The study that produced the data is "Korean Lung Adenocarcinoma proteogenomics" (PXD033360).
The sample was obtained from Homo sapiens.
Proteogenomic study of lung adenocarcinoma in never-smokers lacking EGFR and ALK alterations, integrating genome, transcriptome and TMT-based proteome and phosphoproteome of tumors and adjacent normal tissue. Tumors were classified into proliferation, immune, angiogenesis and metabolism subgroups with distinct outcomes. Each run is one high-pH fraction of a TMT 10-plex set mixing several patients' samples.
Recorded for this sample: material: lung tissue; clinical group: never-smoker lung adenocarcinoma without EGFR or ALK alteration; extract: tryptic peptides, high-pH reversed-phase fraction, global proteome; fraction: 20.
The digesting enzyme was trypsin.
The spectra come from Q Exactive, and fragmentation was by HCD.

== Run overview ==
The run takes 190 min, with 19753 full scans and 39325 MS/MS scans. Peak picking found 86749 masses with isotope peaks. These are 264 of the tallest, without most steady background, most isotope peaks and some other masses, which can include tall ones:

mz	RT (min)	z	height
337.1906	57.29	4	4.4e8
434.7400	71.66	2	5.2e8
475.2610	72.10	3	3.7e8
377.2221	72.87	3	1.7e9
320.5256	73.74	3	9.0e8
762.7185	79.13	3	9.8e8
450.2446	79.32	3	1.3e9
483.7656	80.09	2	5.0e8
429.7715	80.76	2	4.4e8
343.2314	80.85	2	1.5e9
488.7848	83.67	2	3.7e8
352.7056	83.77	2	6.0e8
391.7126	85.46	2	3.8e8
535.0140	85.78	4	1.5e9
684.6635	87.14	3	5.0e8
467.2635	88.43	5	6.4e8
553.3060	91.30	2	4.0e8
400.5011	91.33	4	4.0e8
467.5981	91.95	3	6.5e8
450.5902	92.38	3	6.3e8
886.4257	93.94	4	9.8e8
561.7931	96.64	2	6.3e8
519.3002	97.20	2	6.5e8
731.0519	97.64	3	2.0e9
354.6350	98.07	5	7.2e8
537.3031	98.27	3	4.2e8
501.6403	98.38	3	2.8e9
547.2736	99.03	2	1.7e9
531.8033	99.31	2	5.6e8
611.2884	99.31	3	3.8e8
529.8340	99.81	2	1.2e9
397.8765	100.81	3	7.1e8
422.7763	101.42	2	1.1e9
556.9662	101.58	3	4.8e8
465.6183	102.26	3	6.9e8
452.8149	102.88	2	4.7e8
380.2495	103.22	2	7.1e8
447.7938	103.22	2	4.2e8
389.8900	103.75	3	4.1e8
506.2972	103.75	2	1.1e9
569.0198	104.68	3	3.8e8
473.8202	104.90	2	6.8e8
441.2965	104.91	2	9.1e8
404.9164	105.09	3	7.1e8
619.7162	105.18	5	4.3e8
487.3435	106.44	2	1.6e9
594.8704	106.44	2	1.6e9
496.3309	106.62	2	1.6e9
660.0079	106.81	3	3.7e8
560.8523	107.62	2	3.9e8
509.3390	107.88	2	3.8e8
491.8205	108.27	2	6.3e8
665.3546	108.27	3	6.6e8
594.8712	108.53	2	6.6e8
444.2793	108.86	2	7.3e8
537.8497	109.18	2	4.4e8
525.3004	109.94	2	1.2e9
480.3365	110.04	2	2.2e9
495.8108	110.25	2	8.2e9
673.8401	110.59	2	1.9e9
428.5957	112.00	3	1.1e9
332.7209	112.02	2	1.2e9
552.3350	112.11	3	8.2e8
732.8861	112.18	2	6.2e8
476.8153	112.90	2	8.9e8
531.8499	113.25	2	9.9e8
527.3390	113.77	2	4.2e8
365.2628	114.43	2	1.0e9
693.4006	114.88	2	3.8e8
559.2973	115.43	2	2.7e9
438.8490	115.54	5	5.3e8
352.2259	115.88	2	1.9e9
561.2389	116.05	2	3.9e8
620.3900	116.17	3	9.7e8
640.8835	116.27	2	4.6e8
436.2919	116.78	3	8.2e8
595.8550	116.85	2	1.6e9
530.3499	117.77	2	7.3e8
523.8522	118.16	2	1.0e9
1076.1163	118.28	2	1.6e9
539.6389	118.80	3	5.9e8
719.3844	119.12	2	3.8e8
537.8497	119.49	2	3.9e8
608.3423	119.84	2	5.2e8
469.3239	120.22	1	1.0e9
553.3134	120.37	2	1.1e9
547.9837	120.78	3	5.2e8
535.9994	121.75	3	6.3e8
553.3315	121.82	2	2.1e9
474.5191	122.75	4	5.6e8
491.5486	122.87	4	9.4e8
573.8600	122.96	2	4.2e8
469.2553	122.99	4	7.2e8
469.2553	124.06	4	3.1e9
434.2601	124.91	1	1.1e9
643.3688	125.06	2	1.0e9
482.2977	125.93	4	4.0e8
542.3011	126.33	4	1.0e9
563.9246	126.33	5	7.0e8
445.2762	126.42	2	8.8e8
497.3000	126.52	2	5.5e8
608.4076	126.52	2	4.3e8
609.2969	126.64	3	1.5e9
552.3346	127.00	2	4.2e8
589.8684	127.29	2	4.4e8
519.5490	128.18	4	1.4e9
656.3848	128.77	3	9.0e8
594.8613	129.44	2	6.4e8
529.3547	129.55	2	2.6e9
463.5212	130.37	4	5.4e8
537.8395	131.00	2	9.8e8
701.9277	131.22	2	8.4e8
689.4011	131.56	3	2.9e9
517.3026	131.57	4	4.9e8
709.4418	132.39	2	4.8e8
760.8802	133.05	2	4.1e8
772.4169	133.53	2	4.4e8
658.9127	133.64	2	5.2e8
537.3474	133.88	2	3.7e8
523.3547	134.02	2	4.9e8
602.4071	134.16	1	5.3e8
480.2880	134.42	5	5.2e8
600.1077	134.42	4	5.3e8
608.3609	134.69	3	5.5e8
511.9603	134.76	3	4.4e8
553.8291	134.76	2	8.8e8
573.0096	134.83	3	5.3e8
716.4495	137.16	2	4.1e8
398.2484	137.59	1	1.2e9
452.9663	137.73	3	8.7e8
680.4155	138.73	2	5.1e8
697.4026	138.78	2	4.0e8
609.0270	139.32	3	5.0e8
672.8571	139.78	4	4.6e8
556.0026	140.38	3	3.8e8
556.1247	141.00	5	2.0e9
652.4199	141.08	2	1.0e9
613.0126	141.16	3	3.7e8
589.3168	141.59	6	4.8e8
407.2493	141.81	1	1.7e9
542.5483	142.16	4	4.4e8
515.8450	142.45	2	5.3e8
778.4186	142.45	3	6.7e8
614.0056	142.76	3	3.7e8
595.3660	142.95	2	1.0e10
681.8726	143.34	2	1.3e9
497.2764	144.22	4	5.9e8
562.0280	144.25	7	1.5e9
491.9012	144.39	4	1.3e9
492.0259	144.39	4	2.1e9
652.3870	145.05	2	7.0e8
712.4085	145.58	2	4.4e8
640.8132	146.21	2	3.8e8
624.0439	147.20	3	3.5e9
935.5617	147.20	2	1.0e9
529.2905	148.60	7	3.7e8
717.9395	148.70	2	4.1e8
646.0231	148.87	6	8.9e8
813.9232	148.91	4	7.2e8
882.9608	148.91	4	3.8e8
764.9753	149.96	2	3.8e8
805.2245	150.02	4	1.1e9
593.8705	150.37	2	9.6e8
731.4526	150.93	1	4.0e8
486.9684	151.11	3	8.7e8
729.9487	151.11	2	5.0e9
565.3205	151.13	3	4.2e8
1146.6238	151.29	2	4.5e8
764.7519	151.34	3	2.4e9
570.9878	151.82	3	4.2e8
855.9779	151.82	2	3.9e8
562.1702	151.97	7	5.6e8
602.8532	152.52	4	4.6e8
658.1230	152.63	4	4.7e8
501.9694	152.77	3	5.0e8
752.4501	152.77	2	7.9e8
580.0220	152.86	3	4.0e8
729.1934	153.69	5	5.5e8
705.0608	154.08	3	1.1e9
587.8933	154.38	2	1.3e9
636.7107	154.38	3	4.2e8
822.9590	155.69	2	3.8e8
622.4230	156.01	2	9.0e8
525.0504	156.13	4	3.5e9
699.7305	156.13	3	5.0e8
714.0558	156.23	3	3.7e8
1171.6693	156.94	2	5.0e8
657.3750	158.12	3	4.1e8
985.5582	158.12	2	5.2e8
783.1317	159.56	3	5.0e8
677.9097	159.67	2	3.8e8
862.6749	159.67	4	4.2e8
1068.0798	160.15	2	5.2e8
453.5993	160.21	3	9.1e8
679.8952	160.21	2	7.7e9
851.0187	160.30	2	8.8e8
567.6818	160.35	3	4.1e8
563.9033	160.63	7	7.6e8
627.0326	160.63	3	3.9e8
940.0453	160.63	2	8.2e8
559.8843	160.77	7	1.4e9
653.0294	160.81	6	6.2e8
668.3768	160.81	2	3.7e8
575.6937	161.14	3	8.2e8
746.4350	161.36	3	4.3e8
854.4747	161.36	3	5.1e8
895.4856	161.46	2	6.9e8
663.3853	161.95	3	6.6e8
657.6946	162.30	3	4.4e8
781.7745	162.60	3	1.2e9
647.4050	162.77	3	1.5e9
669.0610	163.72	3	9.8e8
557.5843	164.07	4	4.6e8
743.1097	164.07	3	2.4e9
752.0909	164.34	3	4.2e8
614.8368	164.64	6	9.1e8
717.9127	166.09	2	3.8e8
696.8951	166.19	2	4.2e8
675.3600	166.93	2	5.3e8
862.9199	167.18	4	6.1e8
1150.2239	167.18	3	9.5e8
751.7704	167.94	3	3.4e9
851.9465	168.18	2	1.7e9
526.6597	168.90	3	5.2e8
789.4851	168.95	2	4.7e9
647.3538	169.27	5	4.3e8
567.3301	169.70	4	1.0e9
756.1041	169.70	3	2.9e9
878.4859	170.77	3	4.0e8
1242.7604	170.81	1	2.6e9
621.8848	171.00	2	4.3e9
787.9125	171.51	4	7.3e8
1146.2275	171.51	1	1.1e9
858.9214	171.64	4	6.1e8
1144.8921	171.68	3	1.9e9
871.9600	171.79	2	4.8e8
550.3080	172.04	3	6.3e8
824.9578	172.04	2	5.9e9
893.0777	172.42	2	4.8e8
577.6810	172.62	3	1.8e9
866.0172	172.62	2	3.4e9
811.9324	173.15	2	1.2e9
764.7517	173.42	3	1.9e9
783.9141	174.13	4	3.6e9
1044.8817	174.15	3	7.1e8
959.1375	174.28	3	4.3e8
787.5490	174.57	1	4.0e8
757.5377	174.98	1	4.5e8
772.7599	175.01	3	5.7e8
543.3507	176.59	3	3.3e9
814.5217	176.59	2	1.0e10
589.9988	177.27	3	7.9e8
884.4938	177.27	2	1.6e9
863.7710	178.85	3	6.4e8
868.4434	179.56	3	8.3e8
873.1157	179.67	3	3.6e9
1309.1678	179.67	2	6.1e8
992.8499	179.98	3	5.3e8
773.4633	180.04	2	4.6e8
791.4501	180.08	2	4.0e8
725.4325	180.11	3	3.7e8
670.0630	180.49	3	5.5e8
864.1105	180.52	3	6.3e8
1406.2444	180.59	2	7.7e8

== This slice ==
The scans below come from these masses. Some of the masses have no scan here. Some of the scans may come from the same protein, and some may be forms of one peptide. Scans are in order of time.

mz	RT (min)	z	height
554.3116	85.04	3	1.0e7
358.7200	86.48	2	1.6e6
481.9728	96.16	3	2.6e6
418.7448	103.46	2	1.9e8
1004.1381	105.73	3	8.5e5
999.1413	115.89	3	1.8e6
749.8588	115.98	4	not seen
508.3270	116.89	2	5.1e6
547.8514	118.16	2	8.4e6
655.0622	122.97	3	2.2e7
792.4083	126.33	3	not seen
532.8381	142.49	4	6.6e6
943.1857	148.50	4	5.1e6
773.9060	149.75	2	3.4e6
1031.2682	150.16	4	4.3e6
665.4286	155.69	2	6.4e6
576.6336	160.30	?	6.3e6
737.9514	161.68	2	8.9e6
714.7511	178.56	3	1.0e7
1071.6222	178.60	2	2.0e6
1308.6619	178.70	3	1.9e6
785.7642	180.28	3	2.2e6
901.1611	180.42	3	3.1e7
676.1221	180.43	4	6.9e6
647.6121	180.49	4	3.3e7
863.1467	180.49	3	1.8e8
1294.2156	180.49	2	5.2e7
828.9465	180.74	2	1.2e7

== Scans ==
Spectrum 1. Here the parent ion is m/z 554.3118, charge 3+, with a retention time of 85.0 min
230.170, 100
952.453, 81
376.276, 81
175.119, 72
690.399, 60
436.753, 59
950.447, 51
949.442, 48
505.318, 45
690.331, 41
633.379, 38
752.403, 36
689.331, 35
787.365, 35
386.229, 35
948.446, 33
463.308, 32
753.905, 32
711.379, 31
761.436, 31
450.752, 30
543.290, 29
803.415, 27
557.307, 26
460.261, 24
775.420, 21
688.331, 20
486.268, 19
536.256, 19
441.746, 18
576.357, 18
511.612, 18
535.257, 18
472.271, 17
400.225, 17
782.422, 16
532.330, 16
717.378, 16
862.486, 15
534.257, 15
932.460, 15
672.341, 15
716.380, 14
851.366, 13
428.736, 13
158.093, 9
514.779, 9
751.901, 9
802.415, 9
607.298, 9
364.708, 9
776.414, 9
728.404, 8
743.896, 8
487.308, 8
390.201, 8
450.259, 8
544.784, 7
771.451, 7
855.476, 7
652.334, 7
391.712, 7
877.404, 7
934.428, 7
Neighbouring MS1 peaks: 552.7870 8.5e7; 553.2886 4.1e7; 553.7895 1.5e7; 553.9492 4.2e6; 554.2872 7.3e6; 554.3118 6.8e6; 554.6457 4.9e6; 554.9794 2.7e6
Best hit: (tmt)-RMGPGATAGGAEK(tmt)
Probability correct: 0.99
From: Ras-related protein Rab-1A (RAB1A, P62820)
What each peak is:
- y1, 376.276
- y2, 505.318
- y3, 576.357
- y4, 633.379
- y5, 690.399
- y6, 761.436
- y7, 862.486
- b5, 728.404
- b5++, 364.708
- b6++, 400.225
- b7++, 450.752
- b8++, 486.268
- b9++, 514.779
- b10++, 543.290
- y2-H2O, 487.308
- b3-NH3, 557.307
- b5-NH3, 711.379
- b6-NH3, 782.422
- b6-NH3++, 391.712
- b7-H2O++, 441.746
- intact tag, 230.170

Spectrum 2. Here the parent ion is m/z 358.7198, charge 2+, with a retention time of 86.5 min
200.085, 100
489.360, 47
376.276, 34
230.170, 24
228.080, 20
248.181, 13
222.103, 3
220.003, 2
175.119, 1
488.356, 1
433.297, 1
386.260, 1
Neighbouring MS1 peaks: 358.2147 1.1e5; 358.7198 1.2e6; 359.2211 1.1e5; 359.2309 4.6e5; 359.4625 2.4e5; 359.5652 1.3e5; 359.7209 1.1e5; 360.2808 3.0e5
Best hit: not identified

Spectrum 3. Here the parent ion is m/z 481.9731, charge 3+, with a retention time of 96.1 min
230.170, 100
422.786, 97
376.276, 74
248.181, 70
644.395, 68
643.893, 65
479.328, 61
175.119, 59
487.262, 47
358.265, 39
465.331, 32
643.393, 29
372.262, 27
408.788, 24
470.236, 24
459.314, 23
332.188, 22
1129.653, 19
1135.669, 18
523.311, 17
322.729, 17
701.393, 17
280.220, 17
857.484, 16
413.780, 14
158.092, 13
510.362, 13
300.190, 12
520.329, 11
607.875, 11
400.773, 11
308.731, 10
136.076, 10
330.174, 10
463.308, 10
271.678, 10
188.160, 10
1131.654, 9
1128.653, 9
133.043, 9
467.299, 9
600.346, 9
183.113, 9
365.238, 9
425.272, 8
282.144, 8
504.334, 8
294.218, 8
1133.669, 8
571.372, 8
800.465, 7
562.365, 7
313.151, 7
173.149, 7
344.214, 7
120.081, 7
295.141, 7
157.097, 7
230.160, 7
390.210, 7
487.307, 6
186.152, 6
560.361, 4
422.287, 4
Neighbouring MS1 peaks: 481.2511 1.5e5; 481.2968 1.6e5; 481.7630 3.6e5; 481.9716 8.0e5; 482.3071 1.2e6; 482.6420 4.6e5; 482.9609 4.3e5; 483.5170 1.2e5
Best hit: (tmt)-K(tmt)GVTIPSQR
Probability correct: 0.99
From: Phosphatidylinositol 3,4,5-trisphosphate 3-phosphatase and dual-specificity protein phosphatase PTEN (PTEN, P60484)
What each peak is:
- y1, 175.119
- y3, 390.210
- y4, 487.262
- y5, 600.346
- y6, 701.393
- y7, 800.465
- y8, 857.484
- b1++, 294.218
- b2++, 322.729
- b3++, 372.262
- b4++, 422.786
- b5++, 479.328
- b7++, 571.372
- y1-NH3, 158.092
- y4-NH3, 470.236
- b4-H2O++, 413.780
- b7-H2O++, 562.365
- int(PSQ-H2O), 295.141
- int(PSQ), 313.151
- intact tag, 230.170

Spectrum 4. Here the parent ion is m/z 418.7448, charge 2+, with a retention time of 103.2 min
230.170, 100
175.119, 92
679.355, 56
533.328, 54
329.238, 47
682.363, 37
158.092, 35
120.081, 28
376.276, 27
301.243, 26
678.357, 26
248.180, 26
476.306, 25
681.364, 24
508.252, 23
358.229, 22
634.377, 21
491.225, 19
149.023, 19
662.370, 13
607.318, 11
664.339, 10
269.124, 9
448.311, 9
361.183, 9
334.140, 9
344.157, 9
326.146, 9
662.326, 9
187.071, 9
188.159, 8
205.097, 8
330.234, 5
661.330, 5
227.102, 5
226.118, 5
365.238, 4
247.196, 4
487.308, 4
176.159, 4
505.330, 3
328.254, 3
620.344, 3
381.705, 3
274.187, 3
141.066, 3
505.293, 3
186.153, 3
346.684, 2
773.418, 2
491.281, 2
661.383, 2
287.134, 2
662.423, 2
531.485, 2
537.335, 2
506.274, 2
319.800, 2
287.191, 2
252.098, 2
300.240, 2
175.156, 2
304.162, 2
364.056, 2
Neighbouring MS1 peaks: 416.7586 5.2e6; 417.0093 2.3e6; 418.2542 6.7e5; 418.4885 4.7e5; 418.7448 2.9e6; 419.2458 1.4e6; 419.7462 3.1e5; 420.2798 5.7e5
Best hit: not identified

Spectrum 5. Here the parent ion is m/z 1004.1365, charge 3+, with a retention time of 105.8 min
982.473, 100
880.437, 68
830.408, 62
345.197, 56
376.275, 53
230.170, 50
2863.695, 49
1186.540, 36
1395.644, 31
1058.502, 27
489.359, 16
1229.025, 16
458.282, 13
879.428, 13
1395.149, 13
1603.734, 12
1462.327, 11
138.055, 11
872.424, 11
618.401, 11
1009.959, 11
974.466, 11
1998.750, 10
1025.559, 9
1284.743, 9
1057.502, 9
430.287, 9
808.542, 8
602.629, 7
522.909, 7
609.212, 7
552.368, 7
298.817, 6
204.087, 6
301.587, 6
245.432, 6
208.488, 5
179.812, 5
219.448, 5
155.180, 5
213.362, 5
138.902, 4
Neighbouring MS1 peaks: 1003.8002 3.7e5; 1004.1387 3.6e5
Best hit: (tmt)-DIQEDSGM(ox)EPRNEEEGNSEEIK(tmt) at M+1
Probability correct: 0.90
From: CAAX prenyl protease 1 homolog (ZMPSTE24, O75844)
What each peak is:
- y1, 376.275
- y2, 489.359
- y3, 618.401
- y13++, 880.437
- b1, 345.197
- b2, 458.282
- b5, 830.408
- b7, 974.466
- y15-NH3++, 1009.959
- b8-CH4SO, 1057.502
- b9-CH4SO, 1186.540
- a2, 430.287
- parent-CH4SO+++, 982.473
- intact tag, 230.170
- b8-CH4SO iso1, 1058.502

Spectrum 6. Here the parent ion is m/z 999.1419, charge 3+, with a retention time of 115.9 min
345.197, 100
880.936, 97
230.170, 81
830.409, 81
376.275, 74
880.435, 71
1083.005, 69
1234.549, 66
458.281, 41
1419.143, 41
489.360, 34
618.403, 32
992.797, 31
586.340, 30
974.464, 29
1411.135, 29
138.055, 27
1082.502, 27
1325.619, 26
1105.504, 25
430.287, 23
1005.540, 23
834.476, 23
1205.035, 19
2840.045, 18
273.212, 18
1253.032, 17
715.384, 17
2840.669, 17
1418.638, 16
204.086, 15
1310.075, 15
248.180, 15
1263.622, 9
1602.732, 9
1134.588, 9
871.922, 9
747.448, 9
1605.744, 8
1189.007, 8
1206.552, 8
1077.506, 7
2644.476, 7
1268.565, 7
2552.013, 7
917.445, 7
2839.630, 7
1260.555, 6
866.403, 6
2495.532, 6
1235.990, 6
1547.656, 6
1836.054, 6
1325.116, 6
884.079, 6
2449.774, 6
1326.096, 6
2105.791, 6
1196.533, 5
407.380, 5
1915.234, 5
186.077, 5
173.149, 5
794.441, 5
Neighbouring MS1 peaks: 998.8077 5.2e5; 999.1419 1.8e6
Best hit: (tmt)-DIQEDSGMEPRNEEEGNSEEIK(tmt) at M+2
Probability correct: 0.95
From: CAAX prenyl protease 1 homolog (ZMPSTE24, O75844)
What each peak is:
- y1, 376.275
- y2, 489.360
- y3, 618.403
- y4, 747.448
- y5, 834.476
- y7, 1005.540
- y8, 1134.588
- y9, 1263.622
- y13++, 880.435
- y17++, 1082.502
- y20++, 1268.565
- y21++, 1325.116
- b1, 345.197
- b2, 458.281
- b3, 586.340
- b4, 715.384
- b5, 830.409
- b6, 917.445
- b7, 974.464
- b8, 1105.504
- b9, 1234.549
- b20++, 1253.032
- y13-NH3++, 871.922
- a2, 430.287
- a8, 1077.506
- a9, 1206.552
- parent-NH3+++, 992.797
- intact tag, 230.170
- y13++ iso1, 880.936
- y17++ iso1, 1083.005
- y21++ iso1, 1325.619

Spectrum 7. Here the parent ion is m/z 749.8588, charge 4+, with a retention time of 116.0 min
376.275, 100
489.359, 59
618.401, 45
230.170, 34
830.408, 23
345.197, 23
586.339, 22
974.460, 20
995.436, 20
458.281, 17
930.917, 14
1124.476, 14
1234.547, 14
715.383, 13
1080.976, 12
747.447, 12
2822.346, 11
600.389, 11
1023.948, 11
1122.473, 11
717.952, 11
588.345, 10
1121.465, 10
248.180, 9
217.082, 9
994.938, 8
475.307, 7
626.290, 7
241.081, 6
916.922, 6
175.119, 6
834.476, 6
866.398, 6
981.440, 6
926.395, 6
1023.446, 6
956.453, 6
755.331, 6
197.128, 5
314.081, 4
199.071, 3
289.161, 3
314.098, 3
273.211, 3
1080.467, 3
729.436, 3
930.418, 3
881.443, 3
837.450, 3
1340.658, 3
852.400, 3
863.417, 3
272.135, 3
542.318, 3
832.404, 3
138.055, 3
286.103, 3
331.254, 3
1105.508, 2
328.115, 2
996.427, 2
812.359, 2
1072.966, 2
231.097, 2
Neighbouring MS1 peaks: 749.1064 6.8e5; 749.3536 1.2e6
Best hit: (tmt)-DIQEDSGMEPRNEEEGNSEEIK(tmt) at M+3
Probability correct: 0.75
Alternatives: (tmt)-DIQEDSGMEPRNEEEGN(deam)SEEIK(tmt) at M+2, probability 0.15; (tmt)-DIQEDSGMEPRN(deam)EEEGNSEEIK(tmt) at M+2, probability 0.10
From: CAAX prenyl protease 1 homolog (ZMPSTE24, O75844)
What each peak is, assuming the first:
- y1, 376.275
- y2, 489.359
- y3, 618.401
- y4, 747.447
- y5, 834.476
- b1, 345.197
- b2, 458.281
- b3, 586.339
- b4, 715.383
- b5, 830.408
- b7, 974.460
- b8, 1105.508
- b9, 1234.547
- b14++, 930.418
- b15++, 994.938
- b16++, 1023.446
- b17++, 1080.467
- y3-H2O, 600.389
- y4-H2O, 729.436
- b7-H2O, 956.453
- int(SE-H2O), 199.071
- int(SE), 217.082
- int(PRNEE), 626.290
- int(PRNEEE), 755.331
- intact tag, 230.170
- b14++ iso1, 930.917
- b15++ iso1, 995.436
- b16++ iso1, 1023.948
- b17++ iso1, 1080.976

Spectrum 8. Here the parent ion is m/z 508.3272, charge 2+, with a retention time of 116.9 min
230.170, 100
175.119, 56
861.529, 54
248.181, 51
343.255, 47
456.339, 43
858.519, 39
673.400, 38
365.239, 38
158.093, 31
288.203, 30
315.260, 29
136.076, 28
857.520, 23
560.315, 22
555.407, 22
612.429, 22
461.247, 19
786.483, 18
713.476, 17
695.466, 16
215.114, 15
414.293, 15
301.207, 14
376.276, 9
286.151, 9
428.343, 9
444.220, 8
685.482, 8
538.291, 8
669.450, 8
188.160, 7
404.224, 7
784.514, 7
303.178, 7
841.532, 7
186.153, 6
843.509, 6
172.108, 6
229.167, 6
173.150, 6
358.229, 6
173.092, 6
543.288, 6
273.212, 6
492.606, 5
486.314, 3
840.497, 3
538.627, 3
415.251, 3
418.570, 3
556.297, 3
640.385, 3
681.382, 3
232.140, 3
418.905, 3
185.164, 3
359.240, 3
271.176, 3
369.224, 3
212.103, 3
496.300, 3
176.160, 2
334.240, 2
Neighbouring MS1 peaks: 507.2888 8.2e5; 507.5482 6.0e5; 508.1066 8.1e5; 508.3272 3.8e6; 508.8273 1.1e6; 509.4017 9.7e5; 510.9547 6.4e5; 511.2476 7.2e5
Best hit: (tmt)-LIVGTAGR
Probability correct: 0.99
From: Mitotic checkpoint protein BUB3 (BUB3, O43684)
What each peak is:
- y1, 175.119
- y2, 232.140
- y3, 303.178
- y4, 404.224
- y5, 461.247
- y6, 560.315
- y7, 673.400
- b1, 343.255
- b2, 456.339
- b3, 555.407
- b4, 612.429
- b5, 713.476
- b6, 784.514
- b7, 841.532
- y1-NH3, 158.093
- y2-NH3, 215.114
- y3-NH3, 286.151
- y5-NH3, 444.220
- y6-NH3, 543.288
- b5-H2O, 695.466
- a1, 315.260
- a2, 428.343
- a5, 685.482
- int(TA), 173.092
- intact tag, 230.170

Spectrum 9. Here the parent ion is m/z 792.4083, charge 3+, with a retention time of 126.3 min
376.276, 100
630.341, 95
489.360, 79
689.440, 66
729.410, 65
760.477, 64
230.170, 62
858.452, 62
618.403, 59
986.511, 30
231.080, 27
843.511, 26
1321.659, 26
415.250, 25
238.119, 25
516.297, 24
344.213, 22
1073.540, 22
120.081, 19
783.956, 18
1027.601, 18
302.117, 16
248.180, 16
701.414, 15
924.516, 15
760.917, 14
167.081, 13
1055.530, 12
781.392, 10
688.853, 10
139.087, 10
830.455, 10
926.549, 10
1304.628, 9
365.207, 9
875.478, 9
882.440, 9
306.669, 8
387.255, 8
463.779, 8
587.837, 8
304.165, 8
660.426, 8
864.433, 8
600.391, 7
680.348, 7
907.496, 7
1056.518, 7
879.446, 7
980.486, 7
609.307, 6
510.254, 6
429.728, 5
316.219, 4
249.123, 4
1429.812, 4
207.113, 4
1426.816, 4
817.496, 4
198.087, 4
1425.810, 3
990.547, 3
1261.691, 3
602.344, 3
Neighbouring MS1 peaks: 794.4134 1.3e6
Best hit: (tmt)-NATNVEQSFM(ox)TM(ox)AAEIK(tmt)
Probability correct: 0.90
From: Ras-related protein Rab-1A (RAB1A, P62820)
What each peak is:
- y1, 376.276
- y2, 489.360
- y3, 618.403
- y4, 689.440
- y5, 760.477
- b1, 344.213
- b2, 415.250
- b3, 516.297
- b4, 630.341
- b5, 729.410
- b6, 858.452
- b7, 986.511
- b8, 1073.540
- y3-H2O, 600.391
- y6-CH4SO, 843.511
- y7-H2O, 990.547
- y13-H2O++, 864.433
- b8-H2O, 1055.530
- b8-NH3, 1056.518
- a1, 316.219
- a2, 387.255
- a4, 602.344
- a5, 701.414
- a6, 830.455
- imm F, 120.081
- intact tag, 230.170

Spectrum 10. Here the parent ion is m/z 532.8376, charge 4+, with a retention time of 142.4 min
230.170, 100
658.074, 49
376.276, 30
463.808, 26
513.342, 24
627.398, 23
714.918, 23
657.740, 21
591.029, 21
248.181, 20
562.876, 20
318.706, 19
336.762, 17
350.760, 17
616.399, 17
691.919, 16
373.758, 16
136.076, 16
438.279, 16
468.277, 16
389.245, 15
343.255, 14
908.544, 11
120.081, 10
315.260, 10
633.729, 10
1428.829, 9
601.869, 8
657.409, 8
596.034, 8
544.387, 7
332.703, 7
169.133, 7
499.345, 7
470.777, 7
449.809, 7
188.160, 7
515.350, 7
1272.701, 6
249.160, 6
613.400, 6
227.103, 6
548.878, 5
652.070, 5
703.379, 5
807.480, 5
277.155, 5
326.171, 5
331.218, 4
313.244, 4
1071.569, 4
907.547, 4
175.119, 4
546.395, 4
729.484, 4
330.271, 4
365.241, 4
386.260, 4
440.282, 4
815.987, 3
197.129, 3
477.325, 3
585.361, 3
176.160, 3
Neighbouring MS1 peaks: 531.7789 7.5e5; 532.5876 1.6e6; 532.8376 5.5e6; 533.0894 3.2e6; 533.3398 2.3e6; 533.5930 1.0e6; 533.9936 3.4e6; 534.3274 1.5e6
Best hit: (tmt)-LK(tmt)PEVVEELTRK(tmt)
Probability correct: 0.99
From: Neuronal calcium sensor 1 (NCS1, P62166)
What each peak is:
- y1, 376.276
- y4++, 373.758
- y5++, 438.279
- y8++, 601.869
- y10, 1428.829
- y10++, 714.918
- y11+++, 596.034
- b1, 343.255
- b2++, 350.760
- b4++, 463.808
- b5++, 513.342
- b6++, 562.876
- b7++, 627.398
- b8++, 691.919
- y2-NH3, 515.350
- y3-NH3, 616.399
- y4-NH3, 729.484
- y4-NH3++, 365.241
- a1, 315.260
- int(PEV), 326.171
- intact tag, 230.170

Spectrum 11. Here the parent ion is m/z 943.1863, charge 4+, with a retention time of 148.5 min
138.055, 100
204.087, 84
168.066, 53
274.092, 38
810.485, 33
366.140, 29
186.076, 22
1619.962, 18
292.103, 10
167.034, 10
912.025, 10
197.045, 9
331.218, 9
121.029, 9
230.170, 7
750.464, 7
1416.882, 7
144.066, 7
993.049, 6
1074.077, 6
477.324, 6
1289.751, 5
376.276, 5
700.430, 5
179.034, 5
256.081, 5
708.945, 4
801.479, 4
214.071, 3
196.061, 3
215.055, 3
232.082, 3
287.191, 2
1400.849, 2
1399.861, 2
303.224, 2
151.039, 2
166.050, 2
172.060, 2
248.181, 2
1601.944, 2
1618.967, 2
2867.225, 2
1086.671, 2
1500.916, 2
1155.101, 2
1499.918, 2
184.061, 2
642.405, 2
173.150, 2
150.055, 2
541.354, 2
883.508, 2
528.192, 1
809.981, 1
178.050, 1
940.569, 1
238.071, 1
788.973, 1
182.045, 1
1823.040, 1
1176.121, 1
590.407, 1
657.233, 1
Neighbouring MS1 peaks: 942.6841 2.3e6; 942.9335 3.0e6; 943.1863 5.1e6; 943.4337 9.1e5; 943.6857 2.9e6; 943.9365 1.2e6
Best hit: (tmt)-TPLTAN(HexNAc4Hex5Fuc1NeuAc2)ITK(tmt) at M+2
Probability correct: 0.90
From: Immunoglobulin alpha-2 heavy chain (P0DOX2) (or a close relative)
What each peak is:
- y1, 376.276
- y2, 477.324
- y3, 590.407
- y8, 1086.671
- b1, 331.218
- b3, 541.354
- b4, 642.405
- b7, 940.569
- y3-NH3++, 287.191
- a1, 303.224
- ox HexNAc fragment, 138.055
- ox HexNAc fragment, 144.066
- ox HexNAc-2H2O, 168.066
- ox HexNAc-H2O, 186.076
- ox HexNAc, 204.087
- ox NeuAc-H2O, 274.092
- ox NeuAc, 292.103
- ox HexHexNAc, 366.140
- ox Hex2HexNAc, 528.192
- ox HexHexNAcNeuAc, 657.233
- Y0++, 708.945
- Y1++, 810.485
- Y1+Fuc++, 883.508
- Y2++, 912.025
- Y3++, 993.049
- Y4++, 1074.077
- Y5++, 1155.101
- Y0, 1416.882
- Y1, 1619.962
- Y2, 1823.040
- intact tag, 230.170

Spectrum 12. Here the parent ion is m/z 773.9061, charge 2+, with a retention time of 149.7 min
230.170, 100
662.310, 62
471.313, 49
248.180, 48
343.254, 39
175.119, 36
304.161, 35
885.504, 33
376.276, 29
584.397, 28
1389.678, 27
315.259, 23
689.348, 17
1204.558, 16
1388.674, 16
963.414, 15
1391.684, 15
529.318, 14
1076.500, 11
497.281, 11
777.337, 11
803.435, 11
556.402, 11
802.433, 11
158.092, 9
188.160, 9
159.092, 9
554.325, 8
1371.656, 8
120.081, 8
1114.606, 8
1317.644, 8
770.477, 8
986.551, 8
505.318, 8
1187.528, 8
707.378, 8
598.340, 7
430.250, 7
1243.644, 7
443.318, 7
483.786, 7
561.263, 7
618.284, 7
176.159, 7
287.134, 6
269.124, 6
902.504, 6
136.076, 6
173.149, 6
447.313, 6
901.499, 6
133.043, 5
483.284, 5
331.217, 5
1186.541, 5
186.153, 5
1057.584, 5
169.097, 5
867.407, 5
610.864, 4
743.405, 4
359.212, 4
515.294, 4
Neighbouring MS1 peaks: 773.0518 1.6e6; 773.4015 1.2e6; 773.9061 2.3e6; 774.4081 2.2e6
Best hit: (tmt)-LQIWDTAGQ(deam)ER
Probability correct: 0.45
Alternatives: (tmt)-LQLWDTAGQ(deam)ER, probability 0.45
From: Ras-related protein Rab-1A (RAB1A, P62820) (or a close relative)
What each peak is, assuming the first:
- y1, 175.119
- y2, 304.161
- y5, 561.263
- y6, 662.310
- y7, 777.337
- y8, 963.414
- y9, 1076.500
- y10, 1204.558
- b1, 343.254
- b2, 471.313
- b3, 584.397
- b4, 770.477
- b5, 885.504
- b6, 986.551
- b7, 1057.584
- b8, 1114.606
- b9, 1243.644
- y1-NH3, 158.092
- y2-NH3, 287.134
- y10-H2O, 1186.541
- y10-NH3, 1187.528
- a1, 315.259
- a2, 443.318
- a3, 556.402
- imm W, 159.092
- intact tag, 230.170

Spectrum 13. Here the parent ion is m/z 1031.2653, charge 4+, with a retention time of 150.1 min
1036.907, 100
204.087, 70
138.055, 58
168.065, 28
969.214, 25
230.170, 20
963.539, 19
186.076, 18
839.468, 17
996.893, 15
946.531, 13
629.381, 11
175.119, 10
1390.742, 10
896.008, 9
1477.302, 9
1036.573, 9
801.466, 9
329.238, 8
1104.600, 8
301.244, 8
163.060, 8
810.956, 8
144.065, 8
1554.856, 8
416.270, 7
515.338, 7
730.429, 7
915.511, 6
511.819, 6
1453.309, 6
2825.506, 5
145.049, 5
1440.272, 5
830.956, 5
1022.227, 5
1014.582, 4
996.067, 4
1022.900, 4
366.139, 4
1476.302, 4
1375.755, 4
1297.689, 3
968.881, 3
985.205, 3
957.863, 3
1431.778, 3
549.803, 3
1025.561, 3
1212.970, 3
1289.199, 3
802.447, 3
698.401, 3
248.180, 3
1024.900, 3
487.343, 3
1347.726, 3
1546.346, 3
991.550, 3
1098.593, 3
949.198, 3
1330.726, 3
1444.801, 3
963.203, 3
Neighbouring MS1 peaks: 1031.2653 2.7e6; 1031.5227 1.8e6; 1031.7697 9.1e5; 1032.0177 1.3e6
Best hit: no reliable match

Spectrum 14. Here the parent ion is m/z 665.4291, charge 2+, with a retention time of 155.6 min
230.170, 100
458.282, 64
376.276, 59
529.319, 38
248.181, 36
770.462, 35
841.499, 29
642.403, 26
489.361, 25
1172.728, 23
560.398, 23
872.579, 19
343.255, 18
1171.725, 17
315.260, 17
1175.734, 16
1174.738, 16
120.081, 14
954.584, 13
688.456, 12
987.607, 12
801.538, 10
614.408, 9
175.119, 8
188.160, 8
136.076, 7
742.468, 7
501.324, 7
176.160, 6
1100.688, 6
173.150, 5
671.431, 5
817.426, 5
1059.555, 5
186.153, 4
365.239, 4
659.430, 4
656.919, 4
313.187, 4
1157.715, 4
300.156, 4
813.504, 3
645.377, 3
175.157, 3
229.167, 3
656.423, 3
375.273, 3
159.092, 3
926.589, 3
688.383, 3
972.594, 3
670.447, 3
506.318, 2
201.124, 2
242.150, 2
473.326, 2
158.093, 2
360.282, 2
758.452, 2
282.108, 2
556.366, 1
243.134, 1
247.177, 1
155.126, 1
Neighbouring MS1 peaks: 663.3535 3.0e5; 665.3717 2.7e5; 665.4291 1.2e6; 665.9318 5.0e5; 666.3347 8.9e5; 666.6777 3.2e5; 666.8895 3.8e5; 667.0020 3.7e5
Best hit: (tmt)-VEALQALK(tmt)
Probability correct: 0.45
What each peak is:
- y1, 376.276
- y2, 489.361
- y3, 560.398
- y4, 688.456
- y5, 801.538
- y6, 872.579
- b2, 458.282
- b3, 529.319
- b4, 642.403
- b5, 770.462
- b6, 841.499
- b7, 954.584
- y4-H2O, 670.447
- y4-NH3, 671.431
- a3, 501.324
- a4, 614.408
- a5, 742.468
- a6, 813.504
- a7, 926.589
- parent-H2O++, 656.423
- parent-NH3++, 656.919
- int(LQ), 242.150
- int(ALQ), 313.187
- intact tag, 230.170

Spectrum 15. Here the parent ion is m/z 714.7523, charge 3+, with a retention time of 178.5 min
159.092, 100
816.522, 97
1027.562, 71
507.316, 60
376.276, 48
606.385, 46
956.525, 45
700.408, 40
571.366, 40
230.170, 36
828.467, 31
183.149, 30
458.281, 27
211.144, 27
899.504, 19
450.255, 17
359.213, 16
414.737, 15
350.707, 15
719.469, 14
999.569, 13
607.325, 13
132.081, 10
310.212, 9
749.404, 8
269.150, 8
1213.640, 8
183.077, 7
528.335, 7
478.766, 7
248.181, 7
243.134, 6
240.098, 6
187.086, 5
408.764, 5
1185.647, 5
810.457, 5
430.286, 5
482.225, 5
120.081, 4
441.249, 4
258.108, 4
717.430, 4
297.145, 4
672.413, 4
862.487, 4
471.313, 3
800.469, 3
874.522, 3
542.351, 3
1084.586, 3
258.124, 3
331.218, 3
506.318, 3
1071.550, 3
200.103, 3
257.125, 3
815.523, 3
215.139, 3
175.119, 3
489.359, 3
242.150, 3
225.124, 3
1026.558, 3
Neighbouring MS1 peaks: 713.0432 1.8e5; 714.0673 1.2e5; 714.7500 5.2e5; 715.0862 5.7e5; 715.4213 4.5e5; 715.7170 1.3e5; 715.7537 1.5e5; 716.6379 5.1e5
Best hit: (tmt)-EVLEQAGAWIPLVMK(tmt)
Probability correct: 0.99
From: Secreted frizzled-related protein 2 (SFRP2, Q96HF1)
What each peak is:
- y1, 376.276
- y2, 507.316
- y3, 606.385
- y4, 719.469
- y5, 816.522
- y5++, 408.764
- b1, 359.213
- b2, 458.281
- b3, 571.366
- b4, 700.408
- b5, 828.467
- b6, 899.504
- b7, 956.525
- b8, 1027.562
- b9, 1213.640
- b5-H2O, 810.457
- a1, 331.218
- a2, 430.286
- a4, 672.413
- a5, 800.469
- a8, 999.569
- a9, 1185.647
- int(IP-CO), 183.149
- int(QA), 200.103
- int(IP), 211.144
- int(LE-CO), 215.139
- int(LE-H2O), 225.124
- int(EQ-H2O), 240.098
- int(LE), 243.134
- int(QAG), 257.125
- int(EQ), 258.108
- int(AW), 258.124
- int(PLV), 310.212
- imm W, 159.092
- intact tag, 230.170

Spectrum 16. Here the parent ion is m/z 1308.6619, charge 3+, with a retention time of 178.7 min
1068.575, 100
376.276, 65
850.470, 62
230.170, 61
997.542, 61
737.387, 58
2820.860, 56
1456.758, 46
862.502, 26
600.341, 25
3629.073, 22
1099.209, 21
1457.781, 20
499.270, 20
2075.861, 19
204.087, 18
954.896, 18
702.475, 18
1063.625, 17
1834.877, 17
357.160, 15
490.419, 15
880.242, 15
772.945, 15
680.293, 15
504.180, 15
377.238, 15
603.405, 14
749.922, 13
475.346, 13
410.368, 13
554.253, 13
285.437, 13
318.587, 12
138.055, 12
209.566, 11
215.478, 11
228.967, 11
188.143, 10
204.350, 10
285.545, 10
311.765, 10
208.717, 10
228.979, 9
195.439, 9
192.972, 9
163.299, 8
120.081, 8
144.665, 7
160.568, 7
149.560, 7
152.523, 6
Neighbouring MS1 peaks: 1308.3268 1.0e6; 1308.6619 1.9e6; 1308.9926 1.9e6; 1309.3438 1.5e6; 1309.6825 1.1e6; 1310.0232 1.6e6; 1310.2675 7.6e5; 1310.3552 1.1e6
Best hit: (tmt)-FLC(cam)SLFAPVC(cam)LDDLDETIQPC(cam)HSLC(cam)VQVK(tmt) at M+1
Probability correct: 0.90
From: Secreted frizzled-related protein 2 (SFRP2, Q96HF1)
What each peak is:
- y1, 376.276
- y2, 475.346
- y3, 603.405
- y4, 702.475
- y5, 862.502
- y8++, 600.341
- y10, 1456.758
- b1, 377.238
- b4, 737.387
- b5, 850.470
- b6, 997.542
- b7, 1068.575
- int(PVC(cam)), 357.160
- int(C(cam)LDD), 504.180
- imm F, 120.081
- intact tag, 230.170

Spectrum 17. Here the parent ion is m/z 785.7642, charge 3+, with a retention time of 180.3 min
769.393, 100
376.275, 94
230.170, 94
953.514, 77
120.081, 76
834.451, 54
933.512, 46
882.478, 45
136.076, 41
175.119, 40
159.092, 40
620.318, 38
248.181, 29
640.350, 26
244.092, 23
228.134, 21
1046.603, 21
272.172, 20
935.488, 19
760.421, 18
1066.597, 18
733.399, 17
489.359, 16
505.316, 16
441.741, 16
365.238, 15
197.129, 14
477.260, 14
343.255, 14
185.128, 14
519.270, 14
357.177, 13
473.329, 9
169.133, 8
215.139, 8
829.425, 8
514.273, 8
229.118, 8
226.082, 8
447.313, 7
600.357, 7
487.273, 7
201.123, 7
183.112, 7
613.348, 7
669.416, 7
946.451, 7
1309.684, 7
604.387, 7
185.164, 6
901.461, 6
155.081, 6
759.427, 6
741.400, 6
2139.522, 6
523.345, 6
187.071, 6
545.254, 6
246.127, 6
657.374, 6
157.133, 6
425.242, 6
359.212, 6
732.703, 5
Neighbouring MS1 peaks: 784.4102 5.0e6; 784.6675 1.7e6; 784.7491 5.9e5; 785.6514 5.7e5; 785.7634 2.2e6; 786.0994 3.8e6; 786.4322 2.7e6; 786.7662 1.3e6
Best hit: (tmt)-PPSEELALNELVTLTC(cam)LAR
Probability correct: 0.99
From: Immunoglobulin alpha-2 heavy chain (P0DOX2) (or a close relative)
What each peak is:
- y1, 175.119
- y4, 519.270
- y5, 620.318
- y6, 733.399
- y7, 834.451
- y8, 933.512
- y9, 1046.603
- b4, 640.350
- b5, 769.393
- b6, 882.478
- b7, 953.514
- b8, 1066.597
- b10, 1309.684
- a5, 741.400
- int(LNE), 357.177
- intact tag, 230.170

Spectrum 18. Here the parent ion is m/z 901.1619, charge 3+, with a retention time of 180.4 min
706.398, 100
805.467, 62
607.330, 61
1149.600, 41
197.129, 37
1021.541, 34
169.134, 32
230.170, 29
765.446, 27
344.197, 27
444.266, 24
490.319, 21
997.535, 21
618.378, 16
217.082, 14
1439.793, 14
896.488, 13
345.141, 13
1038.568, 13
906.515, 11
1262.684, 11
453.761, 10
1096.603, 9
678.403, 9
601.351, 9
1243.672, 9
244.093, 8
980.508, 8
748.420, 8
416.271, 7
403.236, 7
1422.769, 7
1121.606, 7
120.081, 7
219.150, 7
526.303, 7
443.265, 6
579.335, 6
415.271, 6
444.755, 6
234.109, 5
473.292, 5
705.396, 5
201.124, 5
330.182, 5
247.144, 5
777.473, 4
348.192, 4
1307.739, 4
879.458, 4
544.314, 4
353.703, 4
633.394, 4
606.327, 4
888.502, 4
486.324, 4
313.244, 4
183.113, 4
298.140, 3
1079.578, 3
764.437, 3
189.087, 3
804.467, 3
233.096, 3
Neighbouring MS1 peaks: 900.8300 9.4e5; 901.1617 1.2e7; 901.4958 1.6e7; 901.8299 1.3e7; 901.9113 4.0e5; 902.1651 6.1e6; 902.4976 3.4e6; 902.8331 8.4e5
Best hit: (tmt)-DVYVVTDQIPVFVTMFQK(tmt)N
Probability correct: 0.99
From: Transmembrane glycoprotein NMB (GPNMB, Q14956)
What each peak is:
- y2, 490.319
- y3, 618.378
- y4, 765.446
- y5, 896.488
- y6, 997.535
- y7, 1096.603
- y8, 1243.672
- y10, 1439.793
- b2, 444.266
- b3, 607.330
- b4, 706.398
- b5, 805.467
- b6, 906.515
- b7, 1021.541
- b8, 1149.600
- b9, 1262.684
- y2-NH3, 473.292
- y3-NH3, 601.351
- y4-NH3, 748.420
- y5-NH3, 879.458
- y6-NH3, 980.508
- y7-NH3, 1079.578
- y10-NH3, 1422.769
- b6-H2O, 888.502
- a2, 416.271
- a3, 579.335
- a4, 678.403
- a5, 777.473
- a8, 1121.606
- int(PV-CO), 169.134
- int(VT-H2O), 183.113
- int(TD-CO), 189.087
- int(PV), 197.129
- int(VT), 201.124
- int(TD), 217.082
- int(VF-CO), 219.150
- int(TM), 233.096
- int(DQ), 244.093
- int(VF), 247.144
- int(FVT-H2O), 330.182
- int(PVF), 344.197
- int(TDQ), 345.141
- int(FVT), 348.192
- int(PVFV), 443.265
- int(QK(tmt)), 486.324
- int(PVFVT), 544.314
- int(FQK(tmt)), 633.394
- int(MFQK(tmt)), 764.437
- imm F, 120.081
- intact tag, 230.170

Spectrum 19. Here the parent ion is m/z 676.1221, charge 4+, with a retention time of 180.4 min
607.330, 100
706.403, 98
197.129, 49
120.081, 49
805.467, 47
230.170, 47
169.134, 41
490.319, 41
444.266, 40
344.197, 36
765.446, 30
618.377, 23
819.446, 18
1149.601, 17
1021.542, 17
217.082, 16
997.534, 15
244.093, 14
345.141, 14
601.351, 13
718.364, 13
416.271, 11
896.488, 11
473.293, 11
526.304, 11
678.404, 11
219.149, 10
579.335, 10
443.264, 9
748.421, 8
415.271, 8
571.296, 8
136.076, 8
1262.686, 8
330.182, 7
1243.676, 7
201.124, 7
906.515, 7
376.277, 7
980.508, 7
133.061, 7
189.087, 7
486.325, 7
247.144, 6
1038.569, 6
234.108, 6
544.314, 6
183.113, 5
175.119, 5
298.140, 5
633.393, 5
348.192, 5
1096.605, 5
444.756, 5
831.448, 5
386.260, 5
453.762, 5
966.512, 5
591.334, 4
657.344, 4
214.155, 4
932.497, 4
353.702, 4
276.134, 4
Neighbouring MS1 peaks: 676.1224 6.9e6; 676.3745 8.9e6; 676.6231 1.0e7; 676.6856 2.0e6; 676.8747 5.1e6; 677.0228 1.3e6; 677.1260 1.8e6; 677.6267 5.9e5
Same neutral mass as scan 18, at another charge and at about the same time. Shared peaks include that scan's b9, y2, y3, y4, y5, y6, y7 and y8.
Best hit: (tmt)-DVYVVTDQIPVFVTMFQK(tmt)N
Probability correct: 0.99
From: Transmembrane glycoprotein NMB (GPNMB, Q14956)
What each peak is:
- y1, 133.061
- y2, 490.319
- y3, 618.377
- y4, 765.446
- y5, 896.488
- y6, 997.534
- y7, 1096.605
- y8, 1243.676
- b2, 444.266
- b3, 607.330
- b4, 706.403
- b5, 805.467
- b6, 906.515
- b7, 1021.542
- b8, 1149.601
- b9, 1262.686
- y2-NH3, 473.293
- y3-NH3, 601.351
- y4-NH3, 748.421
- y6-NH3, 980.508
- a2, 416.271
- a3, 579.335
- a4, 678.404
- int(PV-CO), 169.134
- int(VT-H2O), 183.113
- int(TD-CO), 189.087
- int(PV), 197.129
- int(VT), 201.124
- int(TD), 217.082
- int(VF-CO), 219.149
- int(DQ), 244.093
- int(VF), 247.144
- int(FQ), 276.134
- int(FVT-H2O), 330.182
- int(PVF), 344.197
- int(TDQ), 345.141
- int(FVT), 348.192
- int(PVFV), 443.264
- int(QK(tmt)), 486.325
- int(PVFVT), 544.314
- int(FQK(tmt)), 633.393
- imm F, 120.081
- imm Y, 136.076
- intact tag, 230.170

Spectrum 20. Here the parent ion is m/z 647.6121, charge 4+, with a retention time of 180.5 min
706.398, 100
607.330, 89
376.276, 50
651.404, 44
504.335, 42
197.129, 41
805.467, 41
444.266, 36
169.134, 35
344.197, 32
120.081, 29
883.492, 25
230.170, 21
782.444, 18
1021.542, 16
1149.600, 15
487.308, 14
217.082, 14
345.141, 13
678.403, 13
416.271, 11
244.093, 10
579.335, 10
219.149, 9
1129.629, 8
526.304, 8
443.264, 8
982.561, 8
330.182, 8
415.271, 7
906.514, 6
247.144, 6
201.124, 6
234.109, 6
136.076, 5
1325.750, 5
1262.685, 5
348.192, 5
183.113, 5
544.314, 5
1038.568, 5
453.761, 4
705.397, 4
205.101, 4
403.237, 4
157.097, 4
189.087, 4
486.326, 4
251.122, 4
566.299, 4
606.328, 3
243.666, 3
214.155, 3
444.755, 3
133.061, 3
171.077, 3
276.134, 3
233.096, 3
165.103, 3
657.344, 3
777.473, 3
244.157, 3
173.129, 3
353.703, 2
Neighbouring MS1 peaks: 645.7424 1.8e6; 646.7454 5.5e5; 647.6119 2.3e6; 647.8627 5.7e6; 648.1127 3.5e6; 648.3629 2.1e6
Relative to scan 19, the neutral mass is about 114.04 Da lighter. Shared peaks include scan 19's b2, b3, b4, b5, b6, b7, b8 and b9. Moved by the same mass: scan 19's y2 to 376.276 (y1 here), y3 to 504.335 (y2 here), y4 to 651.404 (y3 here), y5 to 782.444 (y4 here), y6 to 883.492 (y5 here).
Best hit: (tmt)-DVYVVTDQIPVFVTMFQK(tmt)
Probability correct: 0.99
From: Transmembrane glycoprotein NMB (GPNMB, Q14956)
What each peak is:
- y1, 376.276
- y2, 504.335
- y3, 651.404
- y4, 782.444
- y5, 883.492
- y6, 982.561
- y7, 1129.629
- y9, 1325.750
- b2, 444.266
- b3, 607.330
- b4, 706.398
- b5, 805.467
- b6, 906.514
- b7, 1021.542
- b8, 1149.600
- b9, 1262.685
- y2-H2O, 486.326
- y2-NH3, 487.308
- y2-NH3++, 244.157
- a2, 416.271
- a3, 579.335
- a4, 678.403
- a5, 777.473
- int(PV-CO), 169.134
- int(VT-CO), 173.129
- int(VT-H2O), 183.113
- int(TD-CO), 189.087
- int(PV), 197.129
- int(VT), 201.124
- int(TM-CO), 205.101
- int(TD), 217.082
- int(VF-CO), 219.149
- int(TM), 233.096
- int(DQ), 244.093
- int(VF), 247.144
- int(FQ), 276.134
- int(FVT-H2O), 330.182
- int(PVF), 344.197
- int(TDQ), 345.141
- int(FVT), 348.192
- int(PVFV), 443.264
- int(PVFVT), 544.314
- imm F, 120.081
- imm Y, 136.076
- intact tag, 230.170

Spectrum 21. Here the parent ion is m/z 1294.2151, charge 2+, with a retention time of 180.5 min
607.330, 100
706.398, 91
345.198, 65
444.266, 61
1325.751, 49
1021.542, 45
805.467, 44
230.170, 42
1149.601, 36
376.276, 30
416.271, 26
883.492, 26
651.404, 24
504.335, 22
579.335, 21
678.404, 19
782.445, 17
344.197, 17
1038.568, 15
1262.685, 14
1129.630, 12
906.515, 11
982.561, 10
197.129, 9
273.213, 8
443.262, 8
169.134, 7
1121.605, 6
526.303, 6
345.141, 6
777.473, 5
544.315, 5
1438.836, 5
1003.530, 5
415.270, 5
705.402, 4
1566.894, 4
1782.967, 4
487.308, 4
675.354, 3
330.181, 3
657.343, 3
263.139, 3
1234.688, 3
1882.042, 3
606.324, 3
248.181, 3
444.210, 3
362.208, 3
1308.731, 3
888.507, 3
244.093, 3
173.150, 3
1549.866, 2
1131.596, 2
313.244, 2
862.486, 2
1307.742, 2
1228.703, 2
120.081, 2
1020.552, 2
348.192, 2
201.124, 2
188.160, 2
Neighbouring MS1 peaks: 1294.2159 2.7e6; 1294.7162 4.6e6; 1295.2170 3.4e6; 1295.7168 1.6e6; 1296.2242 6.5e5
Same neutral mass as scan 20, in a different charge state and at about the same time. Shared peaks include scan 20's y1, y2, y3, y4, y5, y6, y7 and y9.
Best hit: (tmt)-DVYVVTDQIPVFVTMFQK(tmt)
Probability correct: 0.99
From: Transmembrane glycoprotein NMB (GPNMB, Q14956)
What each peak is:
- y1, 376.276
- y2, 504.335
- y3, 651.404
- y4, 782.445
- y5, 883.492
- y6, 982.561
- y7, 1129.630
- y8, 1228.703
- y9, 1325.751
- y10, 1438.836
- y11, 1566.894
- y13, 1782.967
- y14, 1882.042
- b1, 345.198
- b2, 444.266
- b3, 607.330
- b4, 706.398
- b5, 805.467
- b6, 906.515
- b7, 1021.542
- b8, 1149.601
- b9, 1262.685
- y2-NH3, 487.308
- y9-H2O, 1307.742
- y9-NH3, 1308.731
- y11-NH3, 1549.866
- b6-H2O, 888.507
- b7-H2O, 1003.530
- b8-H2O, 1131.596
- a2, 416.271
- a3, 579.335
- a4, 678.404
- a5, 777.473
- a8, 1121.605
- a9, 1234.688
- int(PV-CO), 169.134
- int(PV), 197.129
- int(VT), 201.124
- int(DQ), 244.093
- int(VY), 263.139
- int(FVT-H2O), 330.181
- int(PVF), 344.197
- int(TDQ), 345.141
- int(FVT), 348.192
- int(VYV), 362.208
- int(VTDQ), 444.210
- int(PVFVT), 544.315
- int(PVFVTM), 675.354
- imm F, 120.081
- intact tag, 230.170

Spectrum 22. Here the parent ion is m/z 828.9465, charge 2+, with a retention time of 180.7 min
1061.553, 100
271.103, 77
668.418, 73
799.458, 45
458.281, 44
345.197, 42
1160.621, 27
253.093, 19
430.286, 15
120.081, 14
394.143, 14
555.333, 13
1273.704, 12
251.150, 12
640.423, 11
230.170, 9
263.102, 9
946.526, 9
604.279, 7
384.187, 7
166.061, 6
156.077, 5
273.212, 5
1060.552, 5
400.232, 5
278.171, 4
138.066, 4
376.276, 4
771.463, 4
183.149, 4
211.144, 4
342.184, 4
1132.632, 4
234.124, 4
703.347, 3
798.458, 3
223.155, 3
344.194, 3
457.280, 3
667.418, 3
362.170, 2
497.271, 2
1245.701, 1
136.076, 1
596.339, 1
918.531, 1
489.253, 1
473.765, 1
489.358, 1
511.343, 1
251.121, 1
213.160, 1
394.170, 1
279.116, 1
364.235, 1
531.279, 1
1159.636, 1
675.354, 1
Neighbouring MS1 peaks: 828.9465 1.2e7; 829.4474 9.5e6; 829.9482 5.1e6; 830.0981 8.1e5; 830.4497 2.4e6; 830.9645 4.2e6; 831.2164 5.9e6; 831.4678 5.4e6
Best hit: (tmt)-DLPIMFDVLIHD
Probability correct: 0.99
From: Transmembrane glycoprotein NMB (GPNMB, Q14956)
What each peak is:
- y2, 271.103
- y3, 384.187
- y4, 497.271
- y5, 596.339
- b1, 345.197
- b2, 458.281
- b3, 555.333
- b4, 668.418
- b5, 799.458
- b6, 946.526
- b7, 1061.553
- b8, 1160.621
- b9, 1273.704
- y2-H2O, 253.093
- a2, 430.286
- a4, 640.423
- a5, 771.463
- a6, 918.531
- a8, 1132.632
- int(LP-CO), 183.149
- int(LP), 211.144
- int(VL), 213.160
- int(IH-CO), 223.155
- int(MF-CO), 251.121
- int(IH), 251.150
- int(FD), 263.102
- int(MF), 279.116
- int(PIM), 342.184
- int(FDV), 362.170
- int(LIH), 364.235
- int(MFD), 394.143
- int(PIMF), 489.253
- int(PIMFD), 604.279
- int(PIMFDV), 703.347
- imm F, 120.081
- intact tag, 230.170

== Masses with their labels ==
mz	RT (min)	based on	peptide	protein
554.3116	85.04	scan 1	(tmt)-RMGPGATAGGAEK(tmt)	RAB1A
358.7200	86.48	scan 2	unlabelled	-
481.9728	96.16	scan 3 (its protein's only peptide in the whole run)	(tmt)-K(tmt)GVTIPSQR	PTEN (rests on one peptide)
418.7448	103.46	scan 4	unlabelled	-
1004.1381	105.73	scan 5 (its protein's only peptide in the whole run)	(tmt)-DIQEDSGM(ox)EPRNEEEGNSEEIK(tmt) at M+1	ZMPSTE24 (rests on one peptide)
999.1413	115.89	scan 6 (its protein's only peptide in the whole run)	(tmt)-DIQEDSGMEPRNEEEGNSEEIK(tmt) at M+2	ZMPSTE24 (rests on one peptide)
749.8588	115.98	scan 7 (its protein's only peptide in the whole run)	(tmt)-DIQEDSGMEPRNEEEGNSEEIK(tmt) at M+3 (uncertain)	ZMPSTE24 (rests on one peptide)
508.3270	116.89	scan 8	(tmt)-LIVGTAGR	BUB3
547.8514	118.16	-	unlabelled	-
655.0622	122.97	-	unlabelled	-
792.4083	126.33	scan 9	(tmt)-NATNVEQSFM(ox)TM(ox)AAEIK(tmt)	RAB1A
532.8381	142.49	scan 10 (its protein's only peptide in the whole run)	(tmt)-LK(tmt)PEVVEELTRK(tmt)	NCS1 (rests on one peptide)
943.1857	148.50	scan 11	(tmt)-TPLTAN(HexNAc4Hex5Fuc1NeuAc2)ITK(tmt) at M+2	Immunoglobulin alpha-2 heavy chain (P0DOX2) (or a close relative)
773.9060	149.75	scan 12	(tmt)-LQIWDTAGQ(deam)ER (I or L uncertain)	RAB1A (or a close relative)
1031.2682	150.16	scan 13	unlabelled	-
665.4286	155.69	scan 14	(tmt)-VEALQALK(tmt) (only a guess)	-
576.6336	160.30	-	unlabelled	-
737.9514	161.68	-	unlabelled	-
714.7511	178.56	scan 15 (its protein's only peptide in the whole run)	(tmt)-EVLEQAGAWIPLVMK(tmt)	SFRP2 (rests on one peptide)
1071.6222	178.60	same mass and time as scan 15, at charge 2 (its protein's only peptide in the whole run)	(tmt)-EVLEQAGAWIPLVMK(tmt)	SFRP2 (rests on one peptide)
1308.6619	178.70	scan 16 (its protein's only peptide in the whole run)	(tmt)-FLC(cam)SLFAPVC(cam)LDDLDETIQPC(cam)HSLC(cam)VQVK(tmt) at M+1	SFRP2 (rests on one peptide)
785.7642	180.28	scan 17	(tmt)-PPSEELALNELVTLTC(cam)LAR	Immunoglobulin alpha-2 heavy chain (P0DOX2) (or a close relative)
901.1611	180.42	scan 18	(tmt)-DVYVVTDQIPVFVTMFQK(tmt)N	GPNMB
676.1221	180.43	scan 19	(tmt)-DVYVVTDQIPVFVTMFQK(tmt)N	GPNMB
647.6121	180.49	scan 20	(tmt)-DVYVVTDQIPVFVTMFQK(tmt)	GPNMB
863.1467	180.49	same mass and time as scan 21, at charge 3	(tmt)-DVYVVTDQIPVFVTMFQK(tmt)	GPNMB
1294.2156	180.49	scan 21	(tmt)-DVYVVTDQIPVFVTMFQK(tmt)	GPNMB
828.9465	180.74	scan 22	(tmt)-DLPIMFDVLIHD	GPNMB

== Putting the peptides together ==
- Scans 1, 9 and 12: 3 peptides of Ras-related protein Rab-1A (RAB1A, P62820). These scans cover residues 62-72, 157-173 and 175-187 of its 205 residues. 1 of the peptides could also come from a close relative.
- Scans 11 and 17: 2 peptides of Immunoglobulin alpha-2 heavy chain (P0DOX2). These scans cover residues 315-323 and 337-355 of its 455 residues. Each could also come from a close relative.
- Scans 15 and 16: 2 peptides of Secreted frizzled-related protein 2 (SFRP2, Q96HF1). These scans cover residues 71-85 and 94-122 of its 295 residues.
- Scans 18, 19, 20, 21 and 22: 3 peptides of Transmembrane glycoprotein NMB (GPNMB, Q14956). These scans cover residues 228-246 and 258-269 of its 572 residues.